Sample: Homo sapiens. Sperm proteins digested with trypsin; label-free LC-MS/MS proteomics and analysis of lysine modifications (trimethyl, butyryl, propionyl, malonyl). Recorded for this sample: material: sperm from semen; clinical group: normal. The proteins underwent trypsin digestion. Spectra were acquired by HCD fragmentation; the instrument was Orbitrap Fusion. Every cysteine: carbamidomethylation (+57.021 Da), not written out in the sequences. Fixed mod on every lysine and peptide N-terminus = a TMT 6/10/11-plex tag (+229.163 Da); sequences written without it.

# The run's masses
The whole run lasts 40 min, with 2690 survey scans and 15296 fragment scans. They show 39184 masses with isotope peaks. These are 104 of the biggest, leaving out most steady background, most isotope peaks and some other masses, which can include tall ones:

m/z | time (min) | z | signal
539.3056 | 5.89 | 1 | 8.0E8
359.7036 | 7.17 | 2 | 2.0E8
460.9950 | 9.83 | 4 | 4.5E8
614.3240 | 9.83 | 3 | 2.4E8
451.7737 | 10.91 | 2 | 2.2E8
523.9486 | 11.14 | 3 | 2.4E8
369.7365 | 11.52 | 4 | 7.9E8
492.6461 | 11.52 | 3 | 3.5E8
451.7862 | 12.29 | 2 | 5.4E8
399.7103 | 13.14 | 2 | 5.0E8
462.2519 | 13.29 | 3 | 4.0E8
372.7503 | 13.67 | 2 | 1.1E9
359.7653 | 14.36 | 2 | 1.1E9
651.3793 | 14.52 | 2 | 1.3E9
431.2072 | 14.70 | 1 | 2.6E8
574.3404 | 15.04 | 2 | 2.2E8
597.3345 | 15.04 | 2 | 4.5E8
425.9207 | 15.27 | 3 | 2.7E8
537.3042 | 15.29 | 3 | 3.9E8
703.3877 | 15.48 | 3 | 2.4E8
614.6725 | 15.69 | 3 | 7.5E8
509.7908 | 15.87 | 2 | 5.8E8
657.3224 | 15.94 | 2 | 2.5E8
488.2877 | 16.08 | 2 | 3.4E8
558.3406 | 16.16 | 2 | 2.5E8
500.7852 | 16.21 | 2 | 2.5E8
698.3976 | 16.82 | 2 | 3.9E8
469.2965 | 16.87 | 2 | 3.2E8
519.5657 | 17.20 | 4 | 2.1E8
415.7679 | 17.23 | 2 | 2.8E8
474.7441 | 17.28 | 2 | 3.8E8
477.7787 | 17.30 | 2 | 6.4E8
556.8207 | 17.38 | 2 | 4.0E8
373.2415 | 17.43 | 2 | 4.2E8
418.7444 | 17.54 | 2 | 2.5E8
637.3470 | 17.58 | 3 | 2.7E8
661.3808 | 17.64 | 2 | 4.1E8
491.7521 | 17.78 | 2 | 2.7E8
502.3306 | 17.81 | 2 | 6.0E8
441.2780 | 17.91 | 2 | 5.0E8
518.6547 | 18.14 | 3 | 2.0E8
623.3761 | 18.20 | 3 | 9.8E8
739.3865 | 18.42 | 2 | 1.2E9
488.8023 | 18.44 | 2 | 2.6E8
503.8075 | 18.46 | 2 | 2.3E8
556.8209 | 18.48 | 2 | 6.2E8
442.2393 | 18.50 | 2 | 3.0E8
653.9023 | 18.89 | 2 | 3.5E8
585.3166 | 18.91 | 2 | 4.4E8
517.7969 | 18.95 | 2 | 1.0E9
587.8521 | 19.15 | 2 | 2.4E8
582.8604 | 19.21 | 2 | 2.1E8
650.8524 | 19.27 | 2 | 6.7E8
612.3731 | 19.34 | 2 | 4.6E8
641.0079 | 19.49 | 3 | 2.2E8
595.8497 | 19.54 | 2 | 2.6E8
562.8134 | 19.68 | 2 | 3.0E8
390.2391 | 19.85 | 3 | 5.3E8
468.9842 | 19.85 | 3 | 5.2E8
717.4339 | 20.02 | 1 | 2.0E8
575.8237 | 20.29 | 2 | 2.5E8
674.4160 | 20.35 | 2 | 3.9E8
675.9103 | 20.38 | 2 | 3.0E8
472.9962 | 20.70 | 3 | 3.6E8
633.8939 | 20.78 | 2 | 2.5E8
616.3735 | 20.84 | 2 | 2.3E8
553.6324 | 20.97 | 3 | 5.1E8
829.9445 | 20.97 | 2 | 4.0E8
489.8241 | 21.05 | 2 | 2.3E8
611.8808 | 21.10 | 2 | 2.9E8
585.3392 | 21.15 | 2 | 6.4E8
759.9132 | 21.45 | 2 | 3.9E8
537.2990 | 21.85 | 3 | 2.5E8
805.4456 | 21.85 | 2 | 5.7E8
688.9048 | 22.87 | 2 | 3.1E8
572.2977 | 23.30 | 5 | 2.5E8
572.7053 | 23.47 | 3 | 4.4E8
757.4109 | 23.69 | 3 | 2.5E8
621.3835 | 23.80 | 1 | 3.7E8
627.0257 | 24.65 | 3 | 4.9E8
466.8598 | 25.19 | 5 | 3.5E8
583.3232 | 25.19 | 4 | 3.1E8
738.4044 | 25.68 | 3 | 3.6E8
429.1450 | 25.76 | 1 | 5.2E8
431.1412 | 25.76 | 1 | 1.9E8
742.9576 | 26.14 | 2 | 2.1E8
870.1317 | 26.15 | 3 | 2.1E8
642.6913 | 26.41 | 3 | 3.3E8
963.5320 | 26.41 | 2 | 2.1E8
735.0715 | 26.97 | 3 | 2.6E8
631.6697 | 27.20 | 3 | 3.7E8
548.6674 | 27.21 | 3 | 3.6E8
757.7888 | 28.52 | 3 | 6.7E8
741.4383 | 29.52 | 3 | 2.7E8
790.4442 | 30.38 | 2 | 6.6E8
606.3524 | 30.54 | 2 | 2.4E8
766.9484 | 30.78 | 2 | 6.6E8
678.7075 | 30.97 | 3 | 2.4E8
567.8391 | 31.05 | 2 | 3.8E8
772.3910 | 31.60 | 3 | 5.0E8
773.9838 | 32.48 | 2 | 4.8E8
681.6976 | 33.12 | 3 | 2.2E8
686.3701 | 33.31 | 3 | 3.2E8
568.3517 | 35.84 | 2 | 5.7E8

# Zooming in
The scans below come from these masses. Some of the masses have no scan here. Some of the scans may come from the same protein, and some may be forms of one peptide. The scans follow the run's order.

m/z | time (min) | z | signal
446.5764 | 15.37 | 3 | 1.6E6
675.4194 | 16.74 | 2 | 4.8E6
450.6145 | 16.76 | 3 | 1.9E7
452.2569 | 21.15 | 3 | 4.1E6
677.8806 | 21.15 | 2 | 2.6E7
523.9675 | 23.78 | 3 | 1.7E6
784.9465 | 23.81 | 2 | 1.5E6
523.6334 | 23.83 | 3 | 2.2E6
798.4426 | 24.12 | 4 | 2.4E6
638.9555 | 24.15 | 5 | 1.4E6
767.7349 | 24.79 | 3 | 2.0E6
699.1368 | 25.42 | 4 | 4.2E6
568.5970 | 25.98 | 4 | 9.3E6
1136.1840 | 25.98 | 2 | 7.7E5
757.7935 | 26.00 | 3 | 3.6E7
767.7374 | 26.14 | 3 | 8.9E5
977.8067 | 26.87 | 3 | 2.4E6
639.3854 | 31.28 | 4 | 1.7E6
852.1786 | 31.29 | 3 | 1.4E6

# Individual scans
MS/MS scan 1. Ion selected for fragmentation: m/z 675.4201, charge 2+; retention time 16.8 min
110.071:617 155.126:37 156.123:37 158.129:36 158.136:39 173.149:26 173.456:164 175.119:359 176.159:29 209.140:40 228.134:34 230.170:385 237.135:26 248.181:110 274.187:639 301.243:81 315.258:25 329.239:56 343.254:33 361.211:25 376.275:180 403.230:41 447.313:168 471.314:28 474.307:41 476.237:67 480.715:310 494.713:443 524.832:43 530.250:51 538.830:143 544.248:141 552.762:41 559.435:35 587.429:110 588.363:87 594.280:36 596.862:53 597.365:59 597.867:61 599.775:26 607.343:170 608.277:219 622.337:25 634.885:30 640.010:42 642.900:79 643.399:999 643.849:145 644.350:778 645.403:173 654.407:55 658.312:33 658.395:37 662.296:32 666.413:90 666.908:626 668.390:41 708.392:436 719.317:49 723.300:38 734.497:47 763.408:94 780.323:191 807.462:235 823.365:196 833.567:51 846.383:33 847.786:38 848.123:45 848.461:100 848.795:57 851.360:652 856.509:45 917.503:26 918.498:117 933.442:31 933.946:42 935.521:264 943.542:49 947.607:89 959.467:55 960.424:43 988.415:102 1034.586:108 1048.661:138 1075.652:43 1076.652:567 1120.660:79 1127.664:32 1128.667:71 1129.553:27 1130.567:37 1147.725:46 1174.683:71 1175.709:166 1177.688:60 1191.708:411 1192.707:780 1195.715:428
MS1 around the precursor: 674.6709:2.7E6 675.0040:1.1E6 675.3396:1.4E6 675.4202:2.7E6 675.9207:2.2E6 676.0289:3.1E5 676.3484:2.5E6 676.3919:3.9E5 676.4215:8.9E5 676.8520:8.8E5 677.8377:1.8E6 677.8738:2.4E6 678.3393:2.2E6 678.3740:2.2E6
Interpretation: KFVNEVR
How sure: 0.99
Next best: none found
Source protein: V-type proton ATPase 116 kDa subunit a 1 (ATP6V0A1, Q93050) (or a close relative)
Annotation: 175.119: y1; 274.187: y2; 403.230: y3; 763.408: y6; 587.429: b1; 734.497: b2; 833.567: b3; 947.607: b4; 474.307: b4^2; 1076.652: b5; 538.830: b5^2; 1175.709: b6; 588.363: b6^2; 559.435: a1; 1048.661: a5; 1147.725: a6; 666.413: prec-H2O^2; 666.908: prec-NH3^2; 230.170: tag ion
Probable second peptide in the scan: MDCSGAHVQVTCAK (3+), giving 376.275: y1; 447.313: y2; 476.237: b2; 607.343: y3; 708.392: y4; 723.300: b4; 780.323: b5; 807.462: y5; 851.360: b6; 935.521: y6; 988.415: b7; 1034.586: y7

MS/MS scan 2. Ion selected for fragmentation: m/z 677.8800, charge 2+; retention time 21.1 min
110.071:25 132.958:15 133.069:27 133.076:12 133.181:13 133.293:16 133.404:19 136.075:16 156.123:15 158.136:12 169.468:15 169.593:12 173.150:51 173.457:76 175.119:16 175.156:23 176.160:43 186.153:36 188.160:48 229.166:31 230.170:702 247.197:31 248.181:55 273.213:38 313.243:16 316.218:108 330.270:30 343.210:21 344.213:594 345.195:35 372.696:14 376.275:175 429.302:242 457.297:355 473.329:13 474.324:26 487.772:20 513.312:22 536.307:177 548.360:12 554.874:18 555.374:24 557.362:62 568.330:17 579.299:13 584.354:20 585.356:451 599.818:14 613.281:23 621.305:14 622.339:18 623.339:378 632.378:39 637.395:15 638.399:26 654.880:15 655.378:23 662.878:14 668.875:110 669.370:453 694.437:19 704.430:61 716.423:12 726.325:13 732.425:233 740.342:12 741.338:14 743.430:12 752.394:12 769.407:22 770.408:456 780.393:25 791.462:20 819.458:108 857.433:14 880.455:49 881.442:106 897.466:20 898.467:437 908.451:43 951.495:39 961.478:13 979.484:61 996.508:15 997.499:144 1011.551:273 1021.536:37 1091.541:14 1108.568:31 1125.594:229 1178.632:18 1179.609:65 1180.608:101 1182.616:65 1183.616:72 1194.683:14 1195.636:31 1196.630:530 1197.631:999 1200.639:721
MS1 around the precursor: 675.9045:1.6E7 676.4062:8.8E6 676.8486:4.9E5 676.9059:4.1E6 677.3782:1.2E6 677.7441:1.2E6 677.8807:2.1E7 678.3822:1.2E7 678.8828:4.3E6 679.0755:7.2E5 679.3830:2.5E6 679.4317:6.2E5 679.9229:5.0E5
Interpretation: NIQFSCK
How sure: 0.99
Next best: none found
Source protein: ADP-ribosyl cyclase/cyclic ADP-ribose hydrolase 1 (CD38, P28907)
Annotation: 376.275: y1; 536.307: y2; 623.339: y3; 770.408: y4; 898.467: y5; 1011.551: y6; 344.213: b1; 457.297: b2; 585.356: b3; 732.425: b4; 819.458: b5; 979.484: b6; 752.394: y4-H2O; 880.455: y5-H2O; 881.442: y5-NH3; 568.330: b3-NH3; 961.478: b6-H2O; 316.218: a1; 429.302: a2; 557.362: a3; 704.430: a4; 791.462: a5; 951.495: a6; 668.875: prec-H2O^2; 669.370: prec-NH3^2; 230.170: tag ion

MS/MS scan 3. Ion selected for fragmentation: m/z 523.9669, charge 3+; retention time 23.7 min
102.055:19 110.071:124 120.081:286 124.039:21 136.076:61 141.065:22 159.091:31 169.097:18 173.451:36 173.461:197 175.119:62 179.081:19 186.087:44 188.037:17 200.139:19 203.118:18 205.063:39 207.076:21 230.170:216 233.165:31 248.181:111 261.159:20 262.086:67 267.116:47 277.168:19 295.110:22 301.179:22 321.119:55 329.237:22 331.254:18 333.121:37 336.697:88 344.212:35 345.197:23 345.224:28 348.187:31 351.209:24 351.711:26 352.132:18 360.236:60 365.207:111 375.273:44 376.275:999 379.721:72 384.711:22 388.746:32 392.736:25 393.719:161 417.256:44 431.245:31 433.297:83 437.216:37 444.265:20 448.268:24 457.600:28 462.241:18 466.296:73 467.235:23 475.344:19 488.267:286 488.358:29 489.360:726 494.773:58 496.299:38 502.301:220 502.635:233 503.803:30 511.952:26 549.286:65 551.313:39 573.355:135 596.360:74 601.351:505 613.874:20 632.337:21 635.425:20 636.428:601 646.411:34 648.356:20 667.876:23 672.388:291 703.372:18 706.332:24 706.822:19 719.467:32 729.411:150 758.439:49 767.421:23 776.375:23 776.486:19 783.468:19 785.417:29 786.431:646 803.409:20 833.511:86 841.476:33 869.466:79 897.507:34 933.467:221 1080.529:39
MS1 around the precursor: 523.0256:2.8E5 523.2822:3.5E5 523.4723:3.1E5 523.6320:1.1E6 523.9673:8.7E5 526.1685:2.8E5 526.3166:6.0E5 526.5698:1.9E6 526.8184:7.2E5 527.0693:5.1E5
Interpretation: NSGIAGGM(+15.99)FLK as its M+1 isotope
How sure: 0.99
Next best: none found
Source protein: EF-hand domain-containing family member C2 (EFHC2, Q5JST6)
Annotation: 376.275: y1; 489.360: y2; 636.428: y3; 783.468: y4; 897.507: y6; 344.212: b1; 431.245: b2; 488.267: b3; 601.351: b4; 672.388: b5; 729.411: b6; 786.431: b7; 933.467: b8; 1080.529: b9; 719.467: y4-CH4SO; 776.486: y5-CH4SO; 833.511: y6-CH4SO; 869.466: b8-CH4SO; 573.355: a4; 758.439: a7; 502.301: prec-CH4SO^3; 186.087: int(AGG); 205.063: int(GM(+15.99)); 233.165: int(FL-CO); 261.159: int(FL); 262.086: int(GGM(+15.99)); 267.116: int(M(+15.99)F-CO); 295.110: int(M(+15.99)F); 333.121: int(AGGM(+15.99)); 352.132: int(GM(+15.99)F); 120.081: imm F; 230.170: tag ion; 502.635: prec-CH4SO^3 iso1

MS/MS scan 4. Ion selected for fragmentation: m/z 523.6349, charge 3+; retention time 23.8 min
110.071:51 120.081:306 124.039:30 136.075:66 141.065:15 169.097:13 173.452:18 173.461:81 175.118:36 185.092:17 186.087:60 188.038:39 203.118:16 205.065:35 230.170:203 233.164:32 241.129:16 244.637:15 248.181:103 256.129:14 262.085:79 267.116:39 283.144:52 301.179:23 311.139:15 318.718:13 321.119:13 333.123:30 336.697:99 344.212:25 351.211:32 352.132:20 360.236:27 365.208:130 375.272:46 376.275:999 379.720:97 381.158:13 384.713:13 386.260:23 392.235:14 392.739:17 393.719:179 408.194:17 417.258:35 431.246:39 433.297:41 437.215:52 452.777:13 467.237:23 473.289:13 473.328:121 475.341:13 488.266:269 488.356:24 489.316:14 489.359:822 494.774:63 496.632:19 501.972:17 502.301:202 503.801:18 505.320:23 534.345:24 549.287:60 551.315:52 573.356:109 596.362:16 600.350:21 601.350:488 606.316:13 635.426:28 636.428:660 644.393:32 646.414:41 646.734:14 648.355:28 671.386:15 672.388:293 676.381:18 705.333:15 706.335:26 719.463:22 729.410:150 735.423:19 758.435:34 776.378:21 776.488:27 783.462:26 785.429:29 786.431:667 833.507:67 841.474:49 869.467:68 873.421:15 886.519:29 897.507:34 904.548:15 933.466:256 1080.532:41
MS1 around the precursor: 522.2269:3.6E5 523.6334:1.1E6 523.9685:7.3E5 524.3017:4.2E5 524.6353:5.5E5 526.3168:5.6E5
Interpretation: NSGIAGGM(+15.99)FLK
How sure: 0.99
Next best: none found
Source protein: EF-hand domain-containing family member C2 (EFHC2, Q5JST6)
Annotation: 376.275: y1; 489.359: y2; 636.428: y3; 318.718: y3^2; 783.462: y4; 392.235: y4^2; 897.507: y6; 344.212: b1; 431.246: b2; 488.266: b3; 601.350: b4; 672.388: b5; 729.410: b6; 786.431: b7; 933.466: b8; 1080.532: b9; 719.463: y4-CH4SO; 360.236: y4-CH4SO^2; 776.488: y5-CH4SO; 833.507: y6-CH4SO; 904.548: y7-CH4SO; 869.467: b8-CH4SO; 573.356: a4; 644.393: a5; 758.435: a7; 502.301: prec-CH4SO^3; 186.087: int(AGG); 205.065: int(GM(+15.99)); 262.085: int(GGM(+15.99)); 333.123: int(AGGM(+15.99)); 352.132: int(GM(+15.99)F); 408.194: int(M(+15.99)FL); 120.081: imm F; 230.170: tag ion

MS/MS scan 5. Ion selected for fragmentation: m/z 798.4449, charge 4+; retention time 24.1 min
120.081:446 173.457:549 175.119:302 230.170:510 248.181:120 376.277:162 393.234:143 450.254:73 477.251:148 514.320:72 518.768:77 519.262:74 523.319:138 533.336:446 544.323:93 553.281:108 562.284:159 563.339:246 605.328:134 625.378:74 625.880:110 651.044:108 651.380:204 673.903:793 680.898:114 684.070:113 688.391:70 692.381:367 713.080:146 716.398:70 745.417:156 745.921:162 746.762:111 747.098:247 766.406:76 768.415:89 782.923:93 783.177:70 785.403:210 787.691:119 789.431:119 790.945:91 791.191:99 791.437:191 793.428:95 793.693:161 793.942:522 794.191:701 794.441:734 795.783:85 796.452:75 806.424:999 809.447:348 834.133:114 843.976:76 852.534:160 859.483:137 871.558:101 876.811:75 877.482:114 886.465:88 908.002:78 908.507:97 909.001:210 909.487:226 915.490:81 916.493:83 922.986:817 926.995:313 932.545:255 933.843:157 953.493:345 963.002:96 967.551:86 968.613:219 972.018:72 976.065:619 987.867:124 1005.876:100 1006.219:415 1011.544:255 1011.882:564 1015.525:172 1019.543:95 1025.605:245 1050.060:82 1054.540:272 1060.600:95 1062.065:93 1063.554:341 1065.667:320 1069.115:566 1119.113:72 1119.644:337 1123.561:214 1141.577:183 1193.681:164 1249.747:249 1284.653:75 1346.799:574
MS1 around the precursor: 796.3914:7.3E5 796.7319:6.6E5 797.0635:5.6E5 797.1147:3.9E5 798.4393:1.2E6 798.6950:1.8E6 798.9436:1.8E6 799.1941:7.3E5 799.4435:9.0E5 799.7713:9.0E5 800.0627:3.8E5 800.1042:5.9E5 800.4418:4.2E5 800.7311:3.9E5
Interpretation: YGIENFTSVSCKPPSPPPKIER
How sure: 0.99
Next best: none found
Source protein: EF-hand domain-containing family member C2 (EFHC2, Q5JST6)
Annotation: 175.119: y1; 871.558: y5; 968.613: y6; 1065.667: y7; 533.336: y7^2; 1249.747: y9; 625.378: y9^2; 1346.799: y10; 673.903: y10^2; 852.534: y11^2; 932.545: y12^2; 976.065: y13^2; 651.044: y13^3; 1025.605: y14^2; 684.070: y14^3; 1069.115: y15^2; 713.080: y15^3; 1119.644: y16^2; 746.762: y16^3; 795.783: y17^3; 876.811: y19^3; 393.234: b1; 450.254: b2; 563.339: b3; 692.381: b4; 806.424: b5; 953.493: b6; 1054.540: b7; 1141.577: b8; 922.986: b12^2; 1063.554: b15^2; 1006.219: b21^3; 967.551: y13-NH3^2; 1060.600: y15-NH3^2; 1123.561: b8-H2O; 963.002: b13-NH3^2; 793.942: prec-H2O^4; 794.191: prec-NH3^4; 605.328: int(SCK); 120.081: imm F; 230.170: tag ion; 625.880: y9^2 iso1; 651.380: y13^3 iso1; 747.098: y16^3 iso1; 794.441: prec-NH3^4 iso1

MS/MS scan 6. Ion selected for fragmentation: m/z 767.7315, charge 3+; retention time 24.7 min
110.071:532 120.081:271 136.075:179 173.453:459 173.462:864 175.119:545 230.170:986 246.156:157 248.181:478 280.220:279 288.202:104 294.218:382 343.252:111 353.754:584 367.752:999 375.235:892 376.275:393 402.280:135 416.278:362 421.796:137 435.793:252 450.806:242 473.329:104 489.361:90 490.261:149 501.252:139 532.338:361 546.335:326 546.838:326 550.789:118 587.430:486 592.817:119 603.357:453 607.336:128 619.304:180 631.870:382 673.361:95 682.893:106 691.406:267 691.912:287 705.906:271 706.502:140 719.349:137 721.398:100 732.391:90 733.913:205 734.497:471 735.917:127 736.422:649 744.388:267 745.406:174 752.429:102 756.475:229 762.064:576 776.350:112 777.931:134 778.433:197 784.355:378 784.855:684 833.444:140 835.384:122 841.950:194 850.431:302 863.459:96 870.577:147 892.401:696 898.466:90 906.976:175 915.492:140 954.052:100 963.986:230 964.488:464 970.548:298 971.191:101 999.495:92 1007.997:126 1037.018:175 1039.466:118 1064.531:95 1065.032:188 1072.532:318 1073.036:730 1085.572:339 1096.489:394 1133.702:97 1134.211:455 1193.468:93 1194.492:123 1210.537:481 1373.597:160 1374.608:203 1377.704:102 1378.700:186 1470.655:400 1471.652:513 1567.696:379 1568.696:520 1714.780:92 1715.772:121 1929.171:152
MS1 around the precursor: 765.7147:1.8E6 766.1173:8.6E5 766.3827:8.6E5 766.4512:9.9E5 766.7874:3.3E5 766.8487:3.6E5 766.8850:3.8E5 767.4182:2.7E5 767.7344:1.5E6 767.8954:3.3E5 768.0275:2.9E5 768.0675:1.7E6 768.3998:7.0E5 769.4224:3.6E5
Interpretation: KFPPYNGFGSEEDSLR
How sure: 0.99
Next best: none found
Source protein: EF-hand domain-containing family member C2 (EFHC2, Q5JST6)
Annotation: 175.119: y1; 288.202: y2; 375.235: y3; 490.261: y4; 619.304: y5; 835.384: y7; 892.401: y8; 1039.466: y9; 1096.489: y10; 1210.537: y11; 1373.597: y12; 1470.655: y13; 1567.696: y14; 784.355: y14^2; 1714.780: y15; 587.430: b1; 294.218: b1^2; 734.497: b2; 367.752: b2^2; 416.278: b3^2; 546.335: b5^2; 603.357: b6^2; 631.870: b7^2; 733.913: b9^2; 841.950: b11^2; 963.986: b13^2; 833.444: b11-NH3^2; 706.502: a2; 762.064: prec-NH3^3; 120.081: imm F; 136.075: imm Y; 230.170: tag ion; 546.838: b5^2 iso1; 784.855: y14^2 iso1; 964.488: b13^2 iso1; 1374.608: y12 iso1; 1471.652: y13 iso1; 1568.696: y14 iso1; 1715.772: y15 iso1

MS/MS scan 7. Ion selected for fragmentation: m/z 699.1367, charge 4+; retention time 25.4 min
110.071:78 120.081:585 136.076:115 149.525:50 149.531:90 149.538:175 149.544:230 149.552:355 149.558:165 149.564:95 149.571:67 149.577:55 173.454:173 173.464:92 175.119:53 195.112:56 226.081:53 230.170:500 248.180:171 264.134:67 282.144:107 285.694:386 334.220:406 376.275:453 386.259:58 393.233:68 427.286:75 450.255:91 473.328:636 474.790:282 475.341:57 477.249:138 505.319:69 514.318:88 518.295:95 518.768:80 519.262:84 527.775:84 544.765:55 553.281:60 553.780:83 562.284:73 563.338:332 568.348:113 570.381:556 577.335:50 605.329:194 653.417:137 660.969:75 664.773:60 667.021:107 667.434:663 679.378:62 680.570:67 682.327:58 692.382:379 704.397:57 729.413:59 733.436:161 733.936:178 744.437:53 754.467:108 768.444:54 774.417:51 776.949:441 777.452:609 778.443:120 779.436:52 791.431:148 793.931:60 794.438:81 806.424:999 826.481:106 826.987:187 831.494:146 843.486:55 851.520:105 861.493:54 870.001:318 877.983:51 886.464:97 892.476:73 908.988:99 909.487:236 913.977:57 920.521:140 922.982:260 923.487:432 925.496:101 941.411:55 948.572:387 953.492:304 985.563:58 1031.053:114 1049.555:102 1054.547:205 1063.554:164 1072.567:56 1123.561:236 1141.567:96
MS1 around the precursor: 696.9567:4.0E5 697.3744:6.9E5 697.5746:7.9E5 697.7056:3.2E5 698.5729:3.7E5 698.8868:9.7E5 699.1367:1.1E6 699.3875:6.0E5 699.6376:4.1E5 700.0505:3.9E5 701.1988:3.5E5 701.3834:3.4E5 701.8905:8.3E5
Interpretation: YGIENFTSVSCKPPSPPPK as its M+1 isotope
How sure: 0.99
Next best: none found
Source protein: EF-hand domain-containing family member C2 (EFHC2, Q5JST6)
Annotation: 376.275: y1; 473.328: y2; 570.381: y3; 285.694: y3^2; 667.434: y4; 334.220: y4^2; 754.467: y5; 851.520: y6; 948.572: y7; 474.790: y7^2; 653.417: y8^2; 733.436: y9^2; 776.949: y10^2; 826.481: y11^2; 870.001: y12^2; 920.521: y13^2; 393.233: b1; 450.255: b2; 563.338: b3; 692.382: b4; 806.424: b5; 953.492: b6; 1054.547: b7; 1141.567: b8; 922.982: b12^2; 1063.554: b15^2; 861.493: y12-NH3^2; 1123.561: b8-H2O; 913.977: b12-H2O^2; 925.496: a6; 195.112: int(PP); 264.134: int(PPS-H2O); 282.144: int(PPS); 518.295: int(CK); 605.329: int(SCK); 704.397: int(VSCK); 120.081: imm F; 136.076: imm Y; 230.170: tag ion; 733.936: y9^2 iso1; 777.452: y10^2 iso1; 826.987: y11^2 iso1; 923.487: b12^2 iso1

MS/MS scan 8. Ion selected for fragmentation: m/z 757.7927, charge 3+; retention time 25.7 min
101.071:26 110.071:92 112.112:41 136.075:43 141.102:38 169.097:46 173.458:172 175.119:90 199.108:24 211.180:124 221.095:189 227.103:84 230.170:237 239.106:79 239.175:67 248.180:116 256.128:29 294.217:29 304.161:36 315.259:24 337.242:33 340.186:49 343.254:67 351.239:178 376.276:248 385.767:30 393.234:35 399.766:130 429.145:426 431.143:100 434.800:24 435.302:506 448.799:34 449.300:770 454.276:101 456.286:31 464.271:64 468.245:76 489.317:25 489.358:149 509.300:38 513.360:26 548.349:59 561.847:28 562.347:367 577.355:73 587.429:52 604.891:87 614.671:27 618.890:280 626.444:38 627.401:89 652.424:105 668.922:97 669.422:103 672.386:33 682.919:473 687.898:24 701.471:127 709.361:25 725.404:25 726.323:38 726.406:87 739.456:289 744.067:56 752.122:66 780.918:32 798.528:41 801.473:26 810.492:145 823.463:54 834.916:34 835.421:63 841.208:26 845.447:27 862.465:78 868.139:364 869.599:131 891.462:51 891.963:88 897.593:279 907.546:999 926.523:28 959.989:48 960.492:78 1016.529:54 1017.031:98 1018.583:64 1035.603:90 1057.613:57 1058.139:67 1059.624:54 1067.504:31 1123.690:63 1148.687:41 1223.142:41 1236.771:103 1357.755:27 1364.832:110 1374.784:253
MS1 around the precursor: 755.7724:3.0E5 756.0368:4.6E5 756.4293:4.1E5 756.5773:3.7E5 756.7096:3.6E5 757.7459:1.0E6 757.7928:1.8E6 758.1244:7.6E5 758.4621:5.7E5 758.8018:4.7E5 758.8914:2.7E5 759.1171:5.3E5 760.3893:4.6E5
Interpretation: KNPVPELQPASYLK
How sure: 0.99
Next best: none found
Source protein: EF-hand domain-containing family member C2 (EFHC2, Q5JST6)
Annotation: 376.276: y1; 489.358: y2; 652.424: y3; 739.456: y4; 810.492: y5; 907.546: y6; 454.276: y6^2; 1035.603: y7; 1148.687: y8; 1374.784: y10; 687.898: y10^2; 587.429: b1; 294.217: b1^2; 701.471: b2; 351.239: b2^2; 798.528: b3; 399.766: b3^2; 897.593: b4; 449.300: b4^2; 1123.690: b6; 562.347: b6^2; 1236.771: b7; 618.890: b7^2; 1364.832: b8; 682.919: b8^2; 1018.583: y7-NH3; 509.300: y7-H2O^2; 1357.755: y10-NH3; 489.317: b5-NH3^2; 801.473: b11-H2O^2; 869.599: a4; 752.122: prec-NH3^3; 141.102: int(PA-CO); 169.097: int(PA); 199.108: int(PE-CO); 227.103: int(PE); 256.128: int(PAS); 340.186: int(PEL); 468.245: int(PELQ); 101.071: imm Q; 136.075: imm Y; 230.170: tag ion

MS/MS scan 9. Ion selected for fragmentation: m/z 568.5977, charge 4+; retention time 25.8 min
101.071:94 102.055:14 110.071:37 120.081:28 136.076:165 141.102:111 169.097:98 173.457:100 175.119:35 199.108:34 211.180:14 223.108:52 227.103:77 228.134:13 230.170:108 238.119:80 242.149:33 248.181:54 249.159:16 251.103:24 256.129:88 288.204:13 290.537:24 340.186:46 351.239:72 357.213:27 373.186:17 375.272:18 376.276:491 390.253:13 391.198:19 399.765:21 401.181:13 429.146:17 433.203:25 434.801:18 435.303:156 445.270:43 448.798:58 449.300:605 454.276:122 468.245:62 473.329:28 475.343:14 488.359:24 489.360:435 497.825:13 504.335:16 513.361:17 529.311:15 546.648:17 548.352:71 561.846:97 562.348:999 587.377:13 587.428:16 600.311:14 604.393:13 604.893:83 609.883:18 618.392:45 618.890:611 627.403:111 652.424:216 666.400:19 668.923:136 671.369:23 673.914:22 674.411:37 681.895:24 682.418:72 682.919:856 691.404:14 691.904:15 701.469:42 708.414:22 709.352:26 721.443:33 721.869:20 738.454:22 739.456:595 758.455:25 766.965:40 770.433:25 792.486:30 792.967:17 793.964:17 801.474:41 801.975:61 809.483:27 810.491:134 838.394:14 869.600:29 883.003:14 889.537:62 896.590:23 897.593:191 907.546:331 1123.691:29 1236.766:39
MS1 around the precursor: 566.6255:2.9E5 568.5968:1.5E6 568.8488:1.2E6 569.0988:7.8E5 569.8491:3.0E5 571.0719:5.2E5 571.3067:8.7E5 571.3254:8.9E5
Same neutral mass as scan 8, at another charge and at about the same time. Recurring here: scan 8's b8^2, y1, y2, y3, y4, y5, y6 and y6^2.
Interpretation: KNPVPELQPASYLK
How sure: 0.99
Next best: none found
Source protein: EF-hand domain-containing family member C2 (EFHC2, Q5JST6)
Annotation: 376.276: y1; 489.360: y2; 652.424: y3; 739.456: y4; 810.491: y5; 907.546: y6; 454.276: y6^2; 587.428: b1; 701.469: b2; 351.239: b2^2; 399.765: b3^2; 897.593: b4; 449.300: b4^2; 497.825: b5^2; 1123.691: b6; 562.348: b6^2; 1236.766: b7; 618.890: b7^2; 682.919: b8^2; 766.965: b10^2; 721.443: y4-H2O; 792.486: y5-H2O; 889.537: y6-H2O; 445.270: y6-H2O^2; 609.883: b7-H2O^2; 673.914: b8-H2O^2; 674.411: b8-NH3^2; 758.455: b10-NH3^2; 801.474: b11-H2O^2; 883.003: b12-H2O^2; 869.600: a4; 141.102: int(PA-CO); 169.097: int(PA); 199.108: int(PE-CO); 223.108: int(SY-CO); 227.103: int(PE); 238.119: int(PAS-H2O); 242.149: int(LQ); 251.103: int(SY); 256.129: int(PAS); 340.186: int(PEL); 468.245: int(PELQ); 101.071: imm Q; 102.055: imm E; 136.076: imm Y; 230.170: tag ion; 801.975: b11-H2O^2 iso1

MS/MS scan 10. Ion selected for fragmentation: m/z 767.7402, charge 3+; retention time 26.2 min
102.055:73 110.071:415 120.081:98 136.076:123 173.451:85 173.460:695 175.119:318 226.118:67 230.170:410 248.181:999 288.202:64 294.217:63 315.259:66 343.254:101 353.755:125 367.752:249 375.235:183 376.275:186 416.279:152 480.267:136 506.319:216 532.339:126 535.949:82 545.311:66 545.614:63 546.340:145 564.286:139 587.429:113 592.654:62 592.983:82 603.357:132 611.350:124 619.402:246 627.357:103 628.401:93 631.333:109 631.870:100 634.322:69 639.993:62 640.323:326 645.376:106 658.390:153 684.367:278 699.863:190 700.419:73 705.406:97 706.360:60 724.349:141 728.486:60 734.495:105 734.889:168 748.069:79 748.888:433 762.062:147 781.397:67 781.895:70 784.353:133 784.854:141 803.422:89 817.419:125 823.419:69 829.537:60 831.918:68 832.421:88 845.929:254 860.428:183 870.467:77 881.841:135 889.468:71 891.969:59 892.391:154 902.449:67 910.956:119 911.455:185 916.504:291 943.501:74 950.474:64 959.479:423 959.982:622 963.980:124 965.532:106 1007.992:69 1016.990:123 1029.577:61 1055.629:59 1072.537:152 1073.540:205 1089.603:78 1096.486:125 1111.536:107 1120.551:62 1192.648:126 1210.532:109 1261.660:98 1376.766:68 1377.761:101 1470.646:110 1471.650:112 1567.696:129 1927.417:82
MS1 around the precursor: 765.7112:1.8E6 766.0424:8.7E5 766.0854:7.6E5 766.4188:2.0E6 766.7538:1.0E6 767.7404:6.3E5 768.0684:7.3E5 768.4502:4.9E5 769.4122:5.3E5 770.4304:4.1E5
Same precursor as scan 6. The peaks in common include that scan's y2, y3, y8, y10, y11, y13, y14 and y14^2.
Interpretation: KFPPYNGFGSEEDSLR
How sure: 0.90
Next best: none found
Source protein: EF-hand domain-containing family member C2 (EFHC2, Q5JST6)
Annotation: 175.119: y1; 288.202: y2; 375.235: y3; 892.391: y8; 1096.486: y10; 1210.532: y11; 1470.646: y13; 1567.696: y14; 784.353: y14^2; 587.429: b1; 294.217: b1^2; 734.495: b2; 367.752: b2^2; 416.279: b3^2; 546.340: b5^2; 603.357: b6^2; 631.870: b7^2; 705.406: b8^2; 963.980: b13^2; 762.062: prec-NH3^3; 102.055: imm E; 120.081: imm F; 136.076: imm Y; 230.170: tag ion; 784.854: y14^2 iso1; 1471.650: y13 iso1

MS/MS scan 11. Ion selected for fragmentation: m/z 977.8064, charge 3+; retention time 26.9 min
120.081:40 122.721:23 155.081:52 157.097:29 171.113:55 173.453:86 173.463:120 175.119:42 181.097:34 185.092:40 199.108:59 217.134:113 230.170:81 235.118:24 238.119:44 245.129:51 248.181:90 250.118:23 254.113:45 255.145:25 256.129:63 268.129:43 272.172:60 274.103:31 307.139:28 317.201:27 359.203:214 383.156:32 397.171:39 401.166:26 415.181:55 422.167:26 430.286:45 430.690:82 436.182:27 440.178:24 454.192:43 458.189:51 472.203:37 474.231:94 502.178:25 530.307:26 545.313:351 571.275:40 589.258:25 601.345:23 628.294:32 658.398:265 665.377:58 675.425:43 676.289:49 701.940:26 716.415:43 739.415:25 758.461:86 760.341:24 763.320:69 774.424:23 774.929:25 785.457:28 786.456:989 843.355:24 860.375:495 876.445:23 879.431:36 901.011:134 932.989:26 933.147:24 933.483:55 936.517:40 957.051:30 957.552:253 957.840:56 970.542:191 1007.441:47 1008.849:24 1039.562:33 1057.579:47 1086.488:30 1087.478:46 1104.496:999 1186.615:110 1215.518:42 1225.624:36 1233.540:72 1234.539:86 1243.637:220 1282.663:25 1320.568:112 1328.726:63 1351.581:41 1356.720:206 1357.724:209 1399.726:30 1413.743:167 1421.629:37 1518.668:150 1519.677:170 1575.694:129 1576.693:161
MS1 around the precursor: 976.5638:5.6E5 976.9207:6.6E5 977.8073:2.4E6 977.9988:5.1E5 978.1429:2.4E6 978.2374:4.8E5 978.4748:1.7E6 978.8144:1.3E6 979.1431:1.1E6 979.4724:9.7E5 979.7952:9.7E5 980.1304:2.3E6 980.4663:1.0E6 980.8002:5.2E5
Interpretation: SLDIQPSSEGLGPTSEPFPSSDDSPR
How sure: 0.99
Next best: none found
Source protein: Sperm-associated antigen 8 (SPAG8, Q99932)
Annotation: 175.119: y1; 272.172: y2; 359.203: y3; 474.231: y4; 589.258: y5; 676.289: y6; 763.320: y7; 860.375: y8; 430.690: y8^2; 1007.441: y9; 1104.496: y10; 1233.540: y11; 1320.568: y12; 1421.629: y13; 1518.668: y14; 1575.694: y15; 317.201: b1; 430.286: b2; 545.313: b3; 658.398: b4; 786.456: b5; 970.542: b7; 1057.579: b8; 1186.615: b9; 1243.637: b10; 1356.720: b11; 1413.743: b12; 255.145: y2-NH3; 843.355: y8-NH3; 1086.488: y10-H2O; 1087.478: y10-NH3; 1215.518: y11-H2O; 1039.562: b8-H2O; 1225.624: b10-H2O; 758.461: a5; 1328.726: a11; 155.081: int(GP); 157.097: int(PS-CO); 171.113: int(GL); 181.097: int(PT-H2O); 185.092: int(PS); 199.108: int(PT); 217.134: int(PF-CO); 238.119: int(GPT-H2O); 245.129: int(PF); 256.129: int(GPT); 274.103: int(SEG); 401.166: int(PSSE); 415.181: int(PTSE); 458.189: int(PSSEG); 502.178: int(PSSDD); 571.275: int(PSSEGL); 120.081: imm F; 230.170: tag ion; 1234.539: y11 iso1; 1357.724: b11 iso1; 1519.677: y14 iso1; 1576.693: y15 iso1

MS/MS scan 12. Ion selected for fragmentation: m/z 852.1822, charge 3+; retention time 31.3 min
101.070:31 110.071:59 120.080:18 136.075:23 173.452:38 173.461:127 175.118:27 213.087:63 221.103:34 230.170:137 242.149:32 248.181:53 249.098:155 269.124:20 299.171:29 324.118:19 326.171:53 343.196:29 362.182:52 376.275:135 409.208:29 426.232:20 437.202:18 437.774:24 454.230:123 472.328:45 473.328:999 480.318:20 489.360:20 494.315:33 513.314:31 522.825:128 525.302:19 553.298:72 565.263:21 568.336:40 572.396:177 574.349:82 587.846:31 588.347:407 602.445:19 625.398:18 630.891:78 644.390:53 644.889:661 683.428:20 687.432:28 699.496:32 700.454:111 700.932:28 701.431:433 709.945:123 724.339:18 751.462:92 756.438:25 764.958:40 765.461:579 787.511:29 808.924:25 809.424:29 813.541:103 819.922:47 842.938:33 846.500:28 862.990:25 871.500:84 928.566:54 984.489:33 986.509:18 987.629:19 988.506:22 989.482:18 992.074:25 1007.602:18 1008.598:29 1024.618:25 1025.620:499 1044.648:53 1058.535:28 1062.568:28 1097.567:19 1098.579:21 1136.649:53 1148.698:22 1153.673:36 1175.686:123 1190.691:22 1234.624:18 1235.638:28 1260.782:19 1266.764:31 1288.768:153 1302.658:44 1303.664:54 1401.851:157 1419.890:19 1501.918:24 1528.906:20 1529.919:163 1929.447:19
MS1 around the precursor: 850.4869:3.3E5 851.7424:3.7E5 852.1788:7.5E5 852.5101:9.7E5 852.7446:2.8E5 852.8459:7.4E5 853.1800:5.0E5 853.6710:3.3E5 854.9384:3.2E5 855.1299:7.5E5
Interpretation: AKESLGMLLQPDLQVPK
How sure: 0.99
Next best: none found
Source protein: Spermatogenesis-associated protein 31H1 (SPATA31H1, Q68DN1)
Annotation: 376.275: y1; 473.328: y2; 572.396: y3; 700.454: y4; 813.541: y5; 928.566: y6; 1025.620: y7; 513.314: y7^2; 1153.673: y8; 1266.764: y9; 787.511: b3; 437.774: b4^2; 987.629: b5; 494.315: b5^2; 1044.648: b6; 522.825: b6^2; 1175.686: b7; 588.347: b7^2; 1288.768: b8; 644.889: b8^2; 1401.851: b9; 701.431: b9^2; 1529.919: b10; 765.461: b10^2; 871.500: b12^2; 992.074: b14^2; 683.428: y4-NH3; 1007.602: y7-H2O; 1008.598: y7-NH3; 1136.649: y8-NH3; 568.336: y8-H2O^2; 862.990: b12-NH3^2; 1260.782: a8; 1501.918: a10; 846.500: prec-NH3^3; 213.087: int(PD); 242.149: int(LQ); 326.171: int(PDL); 454.230: int(LQPD); 553.298: int(PDLQV); 101.070: imm Q; 230.170: tag ion

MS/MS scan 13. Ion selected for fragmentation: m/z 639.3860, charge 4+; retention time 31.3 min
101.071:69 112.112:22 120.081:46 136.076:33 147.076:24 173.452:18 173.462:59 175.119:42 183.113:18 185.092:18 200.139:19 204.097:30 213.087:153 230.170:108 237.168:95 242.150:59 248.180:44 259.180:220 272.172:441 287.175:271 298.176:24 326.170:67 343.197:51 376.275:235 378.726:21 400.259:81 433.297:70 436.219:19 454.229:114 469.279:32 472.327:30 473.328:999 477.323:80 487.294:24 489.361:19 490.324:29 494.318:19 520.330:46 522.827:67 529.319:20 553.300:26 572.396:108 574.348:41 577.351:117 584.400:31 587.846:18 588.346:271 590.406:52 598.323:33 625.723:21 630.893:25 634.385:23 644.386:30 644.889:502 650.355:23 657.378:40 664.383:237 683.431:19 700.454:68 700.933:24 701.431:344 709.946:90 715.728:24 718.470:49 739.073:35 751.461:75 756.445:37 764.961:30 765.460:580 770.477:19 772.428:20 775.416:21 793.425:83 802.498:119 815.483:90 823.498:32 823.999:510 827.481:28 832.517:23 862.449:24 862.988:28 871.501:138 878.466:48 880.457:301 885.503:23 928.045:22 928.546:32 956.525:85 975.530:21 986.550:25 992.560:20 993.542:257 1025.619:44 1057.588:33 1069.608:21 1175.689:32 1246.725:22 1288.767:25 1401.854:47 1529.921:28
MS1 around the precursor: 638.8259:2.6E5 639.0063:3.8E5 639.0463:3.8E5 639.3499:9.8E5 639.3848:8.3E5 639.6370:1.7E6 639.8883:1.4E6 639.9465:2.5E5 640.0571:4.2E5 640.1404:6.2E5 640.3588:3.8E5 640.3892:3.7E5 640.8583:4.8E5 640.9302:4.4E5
The same neutral mass as scan 12, in a different charge state and at about the same time. Recurring here: that scan's b10, b10^2, b12^2, y1, y2, y3, y4 and y7.
Interpretation: AKESLGMLLQPDLQVPK
How sure: 0.99
Next best: none found
Source protein: Spermatogenesis-associated protein 31H1 (SPATA31H1, Q68DN1)
Annotation: 376.275: y1; 473.328: y2; 237.168: y2^2; 572.396: y3; 700.454: y4; 1025.619: y7; 494.318: b5^2; 522.827: b6^2; 1175.689: b7; 588.346: b7^2; 1288.767: b8; 644.889: b8^2; 1401.854: b9; 701.431: b9^2; 1529.921: b10; 765.460: b10^2; 871.501: b12^2; 928.045: b13^2; 683.431: y4-NH3; 770.477: b3-NH3; 862.988: b12-NH3^2; 185.092: int(PD-CO); 213.087: int(PD); 242.150: int(LQ); 326.170: int(PDL); 454.229: int(LQPD); 553.300: int(PDLQV); 650.355: int(PDLQVP); 101.071: imm Q; 230.170: tag ion; 928.546: b13^2 iso1

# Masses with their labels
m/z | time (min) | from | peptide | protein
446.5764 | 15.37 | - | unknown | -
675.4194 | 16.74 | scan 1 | KFVNEVR | ATP6V0A1 (or a close relative)
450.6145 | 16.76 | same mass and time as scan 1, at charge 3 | KFVNEVR | ATP6V0A1 (or a close relative)
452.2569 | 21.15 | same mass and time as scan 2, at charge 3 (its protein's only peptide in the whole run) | NIQFSCK | CD38 (rests on one peptide)
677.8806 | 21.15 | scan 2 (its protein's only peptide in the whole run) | NIQFSCK | CD38 (rests on one peptide)
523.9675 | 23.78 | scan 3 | NSGIAGGM(+15.99)FLK as its M+1 isotope | EFHC2
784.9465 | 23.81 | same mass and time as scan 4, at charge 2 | NSGIAGGM(+15.99)FLK | EFHC2
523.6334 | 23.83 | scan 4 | NSGIAGGM(+15.99)FLK | EFHC2
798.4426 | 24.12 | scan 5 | YGIENFTSVSCKPPSPPPKIER | EFHC2
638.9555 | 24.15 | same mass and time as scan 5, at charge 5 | YGIENFTSVSCKPPSPPPKIER | EFHC2
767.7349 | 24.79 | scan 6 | KFPPYNGFGSEEDSLR | EFHC2
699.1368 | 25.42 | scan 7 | YGIENFTSVSCKPPSPPPK as its M+1 isotope | EFHC2
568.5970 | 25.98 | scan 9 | KNPVPELQPASYLK | EFHC2
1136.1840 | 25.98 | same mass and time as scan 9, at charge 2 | KNPVPELQPASYLK | EFHC2
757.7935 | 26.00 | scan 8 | KNPVPELQPASYLK | EFHC2
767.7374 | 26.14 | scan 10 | KFPPYNGFGSEEDSLR | EFHC2
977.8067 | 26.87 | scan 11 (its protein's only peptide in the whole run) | SLDIQPSSEGLGPTSEPFPSSDDSPR | SPAG8 (rests on one peptide)
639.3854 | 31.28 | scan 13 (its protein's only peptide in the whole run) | AKESLGMLLQPDLQVPK | SPATA31H1 (rests on one peptide)
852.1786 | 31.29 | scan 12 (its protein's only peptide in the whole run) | AKESLGMLLQPDLQVPK | SPATA31H1 (rests on one peptide)

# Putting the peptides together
- Scans 3, 4, 5, 6, 7, 8, 9 and 10: 5 peptides of EF-hand domain-containing family member C2 (EFHC2, Q5JST6). These scans cover residues 368-405, 473-483 and 702-715 of its 749 residues.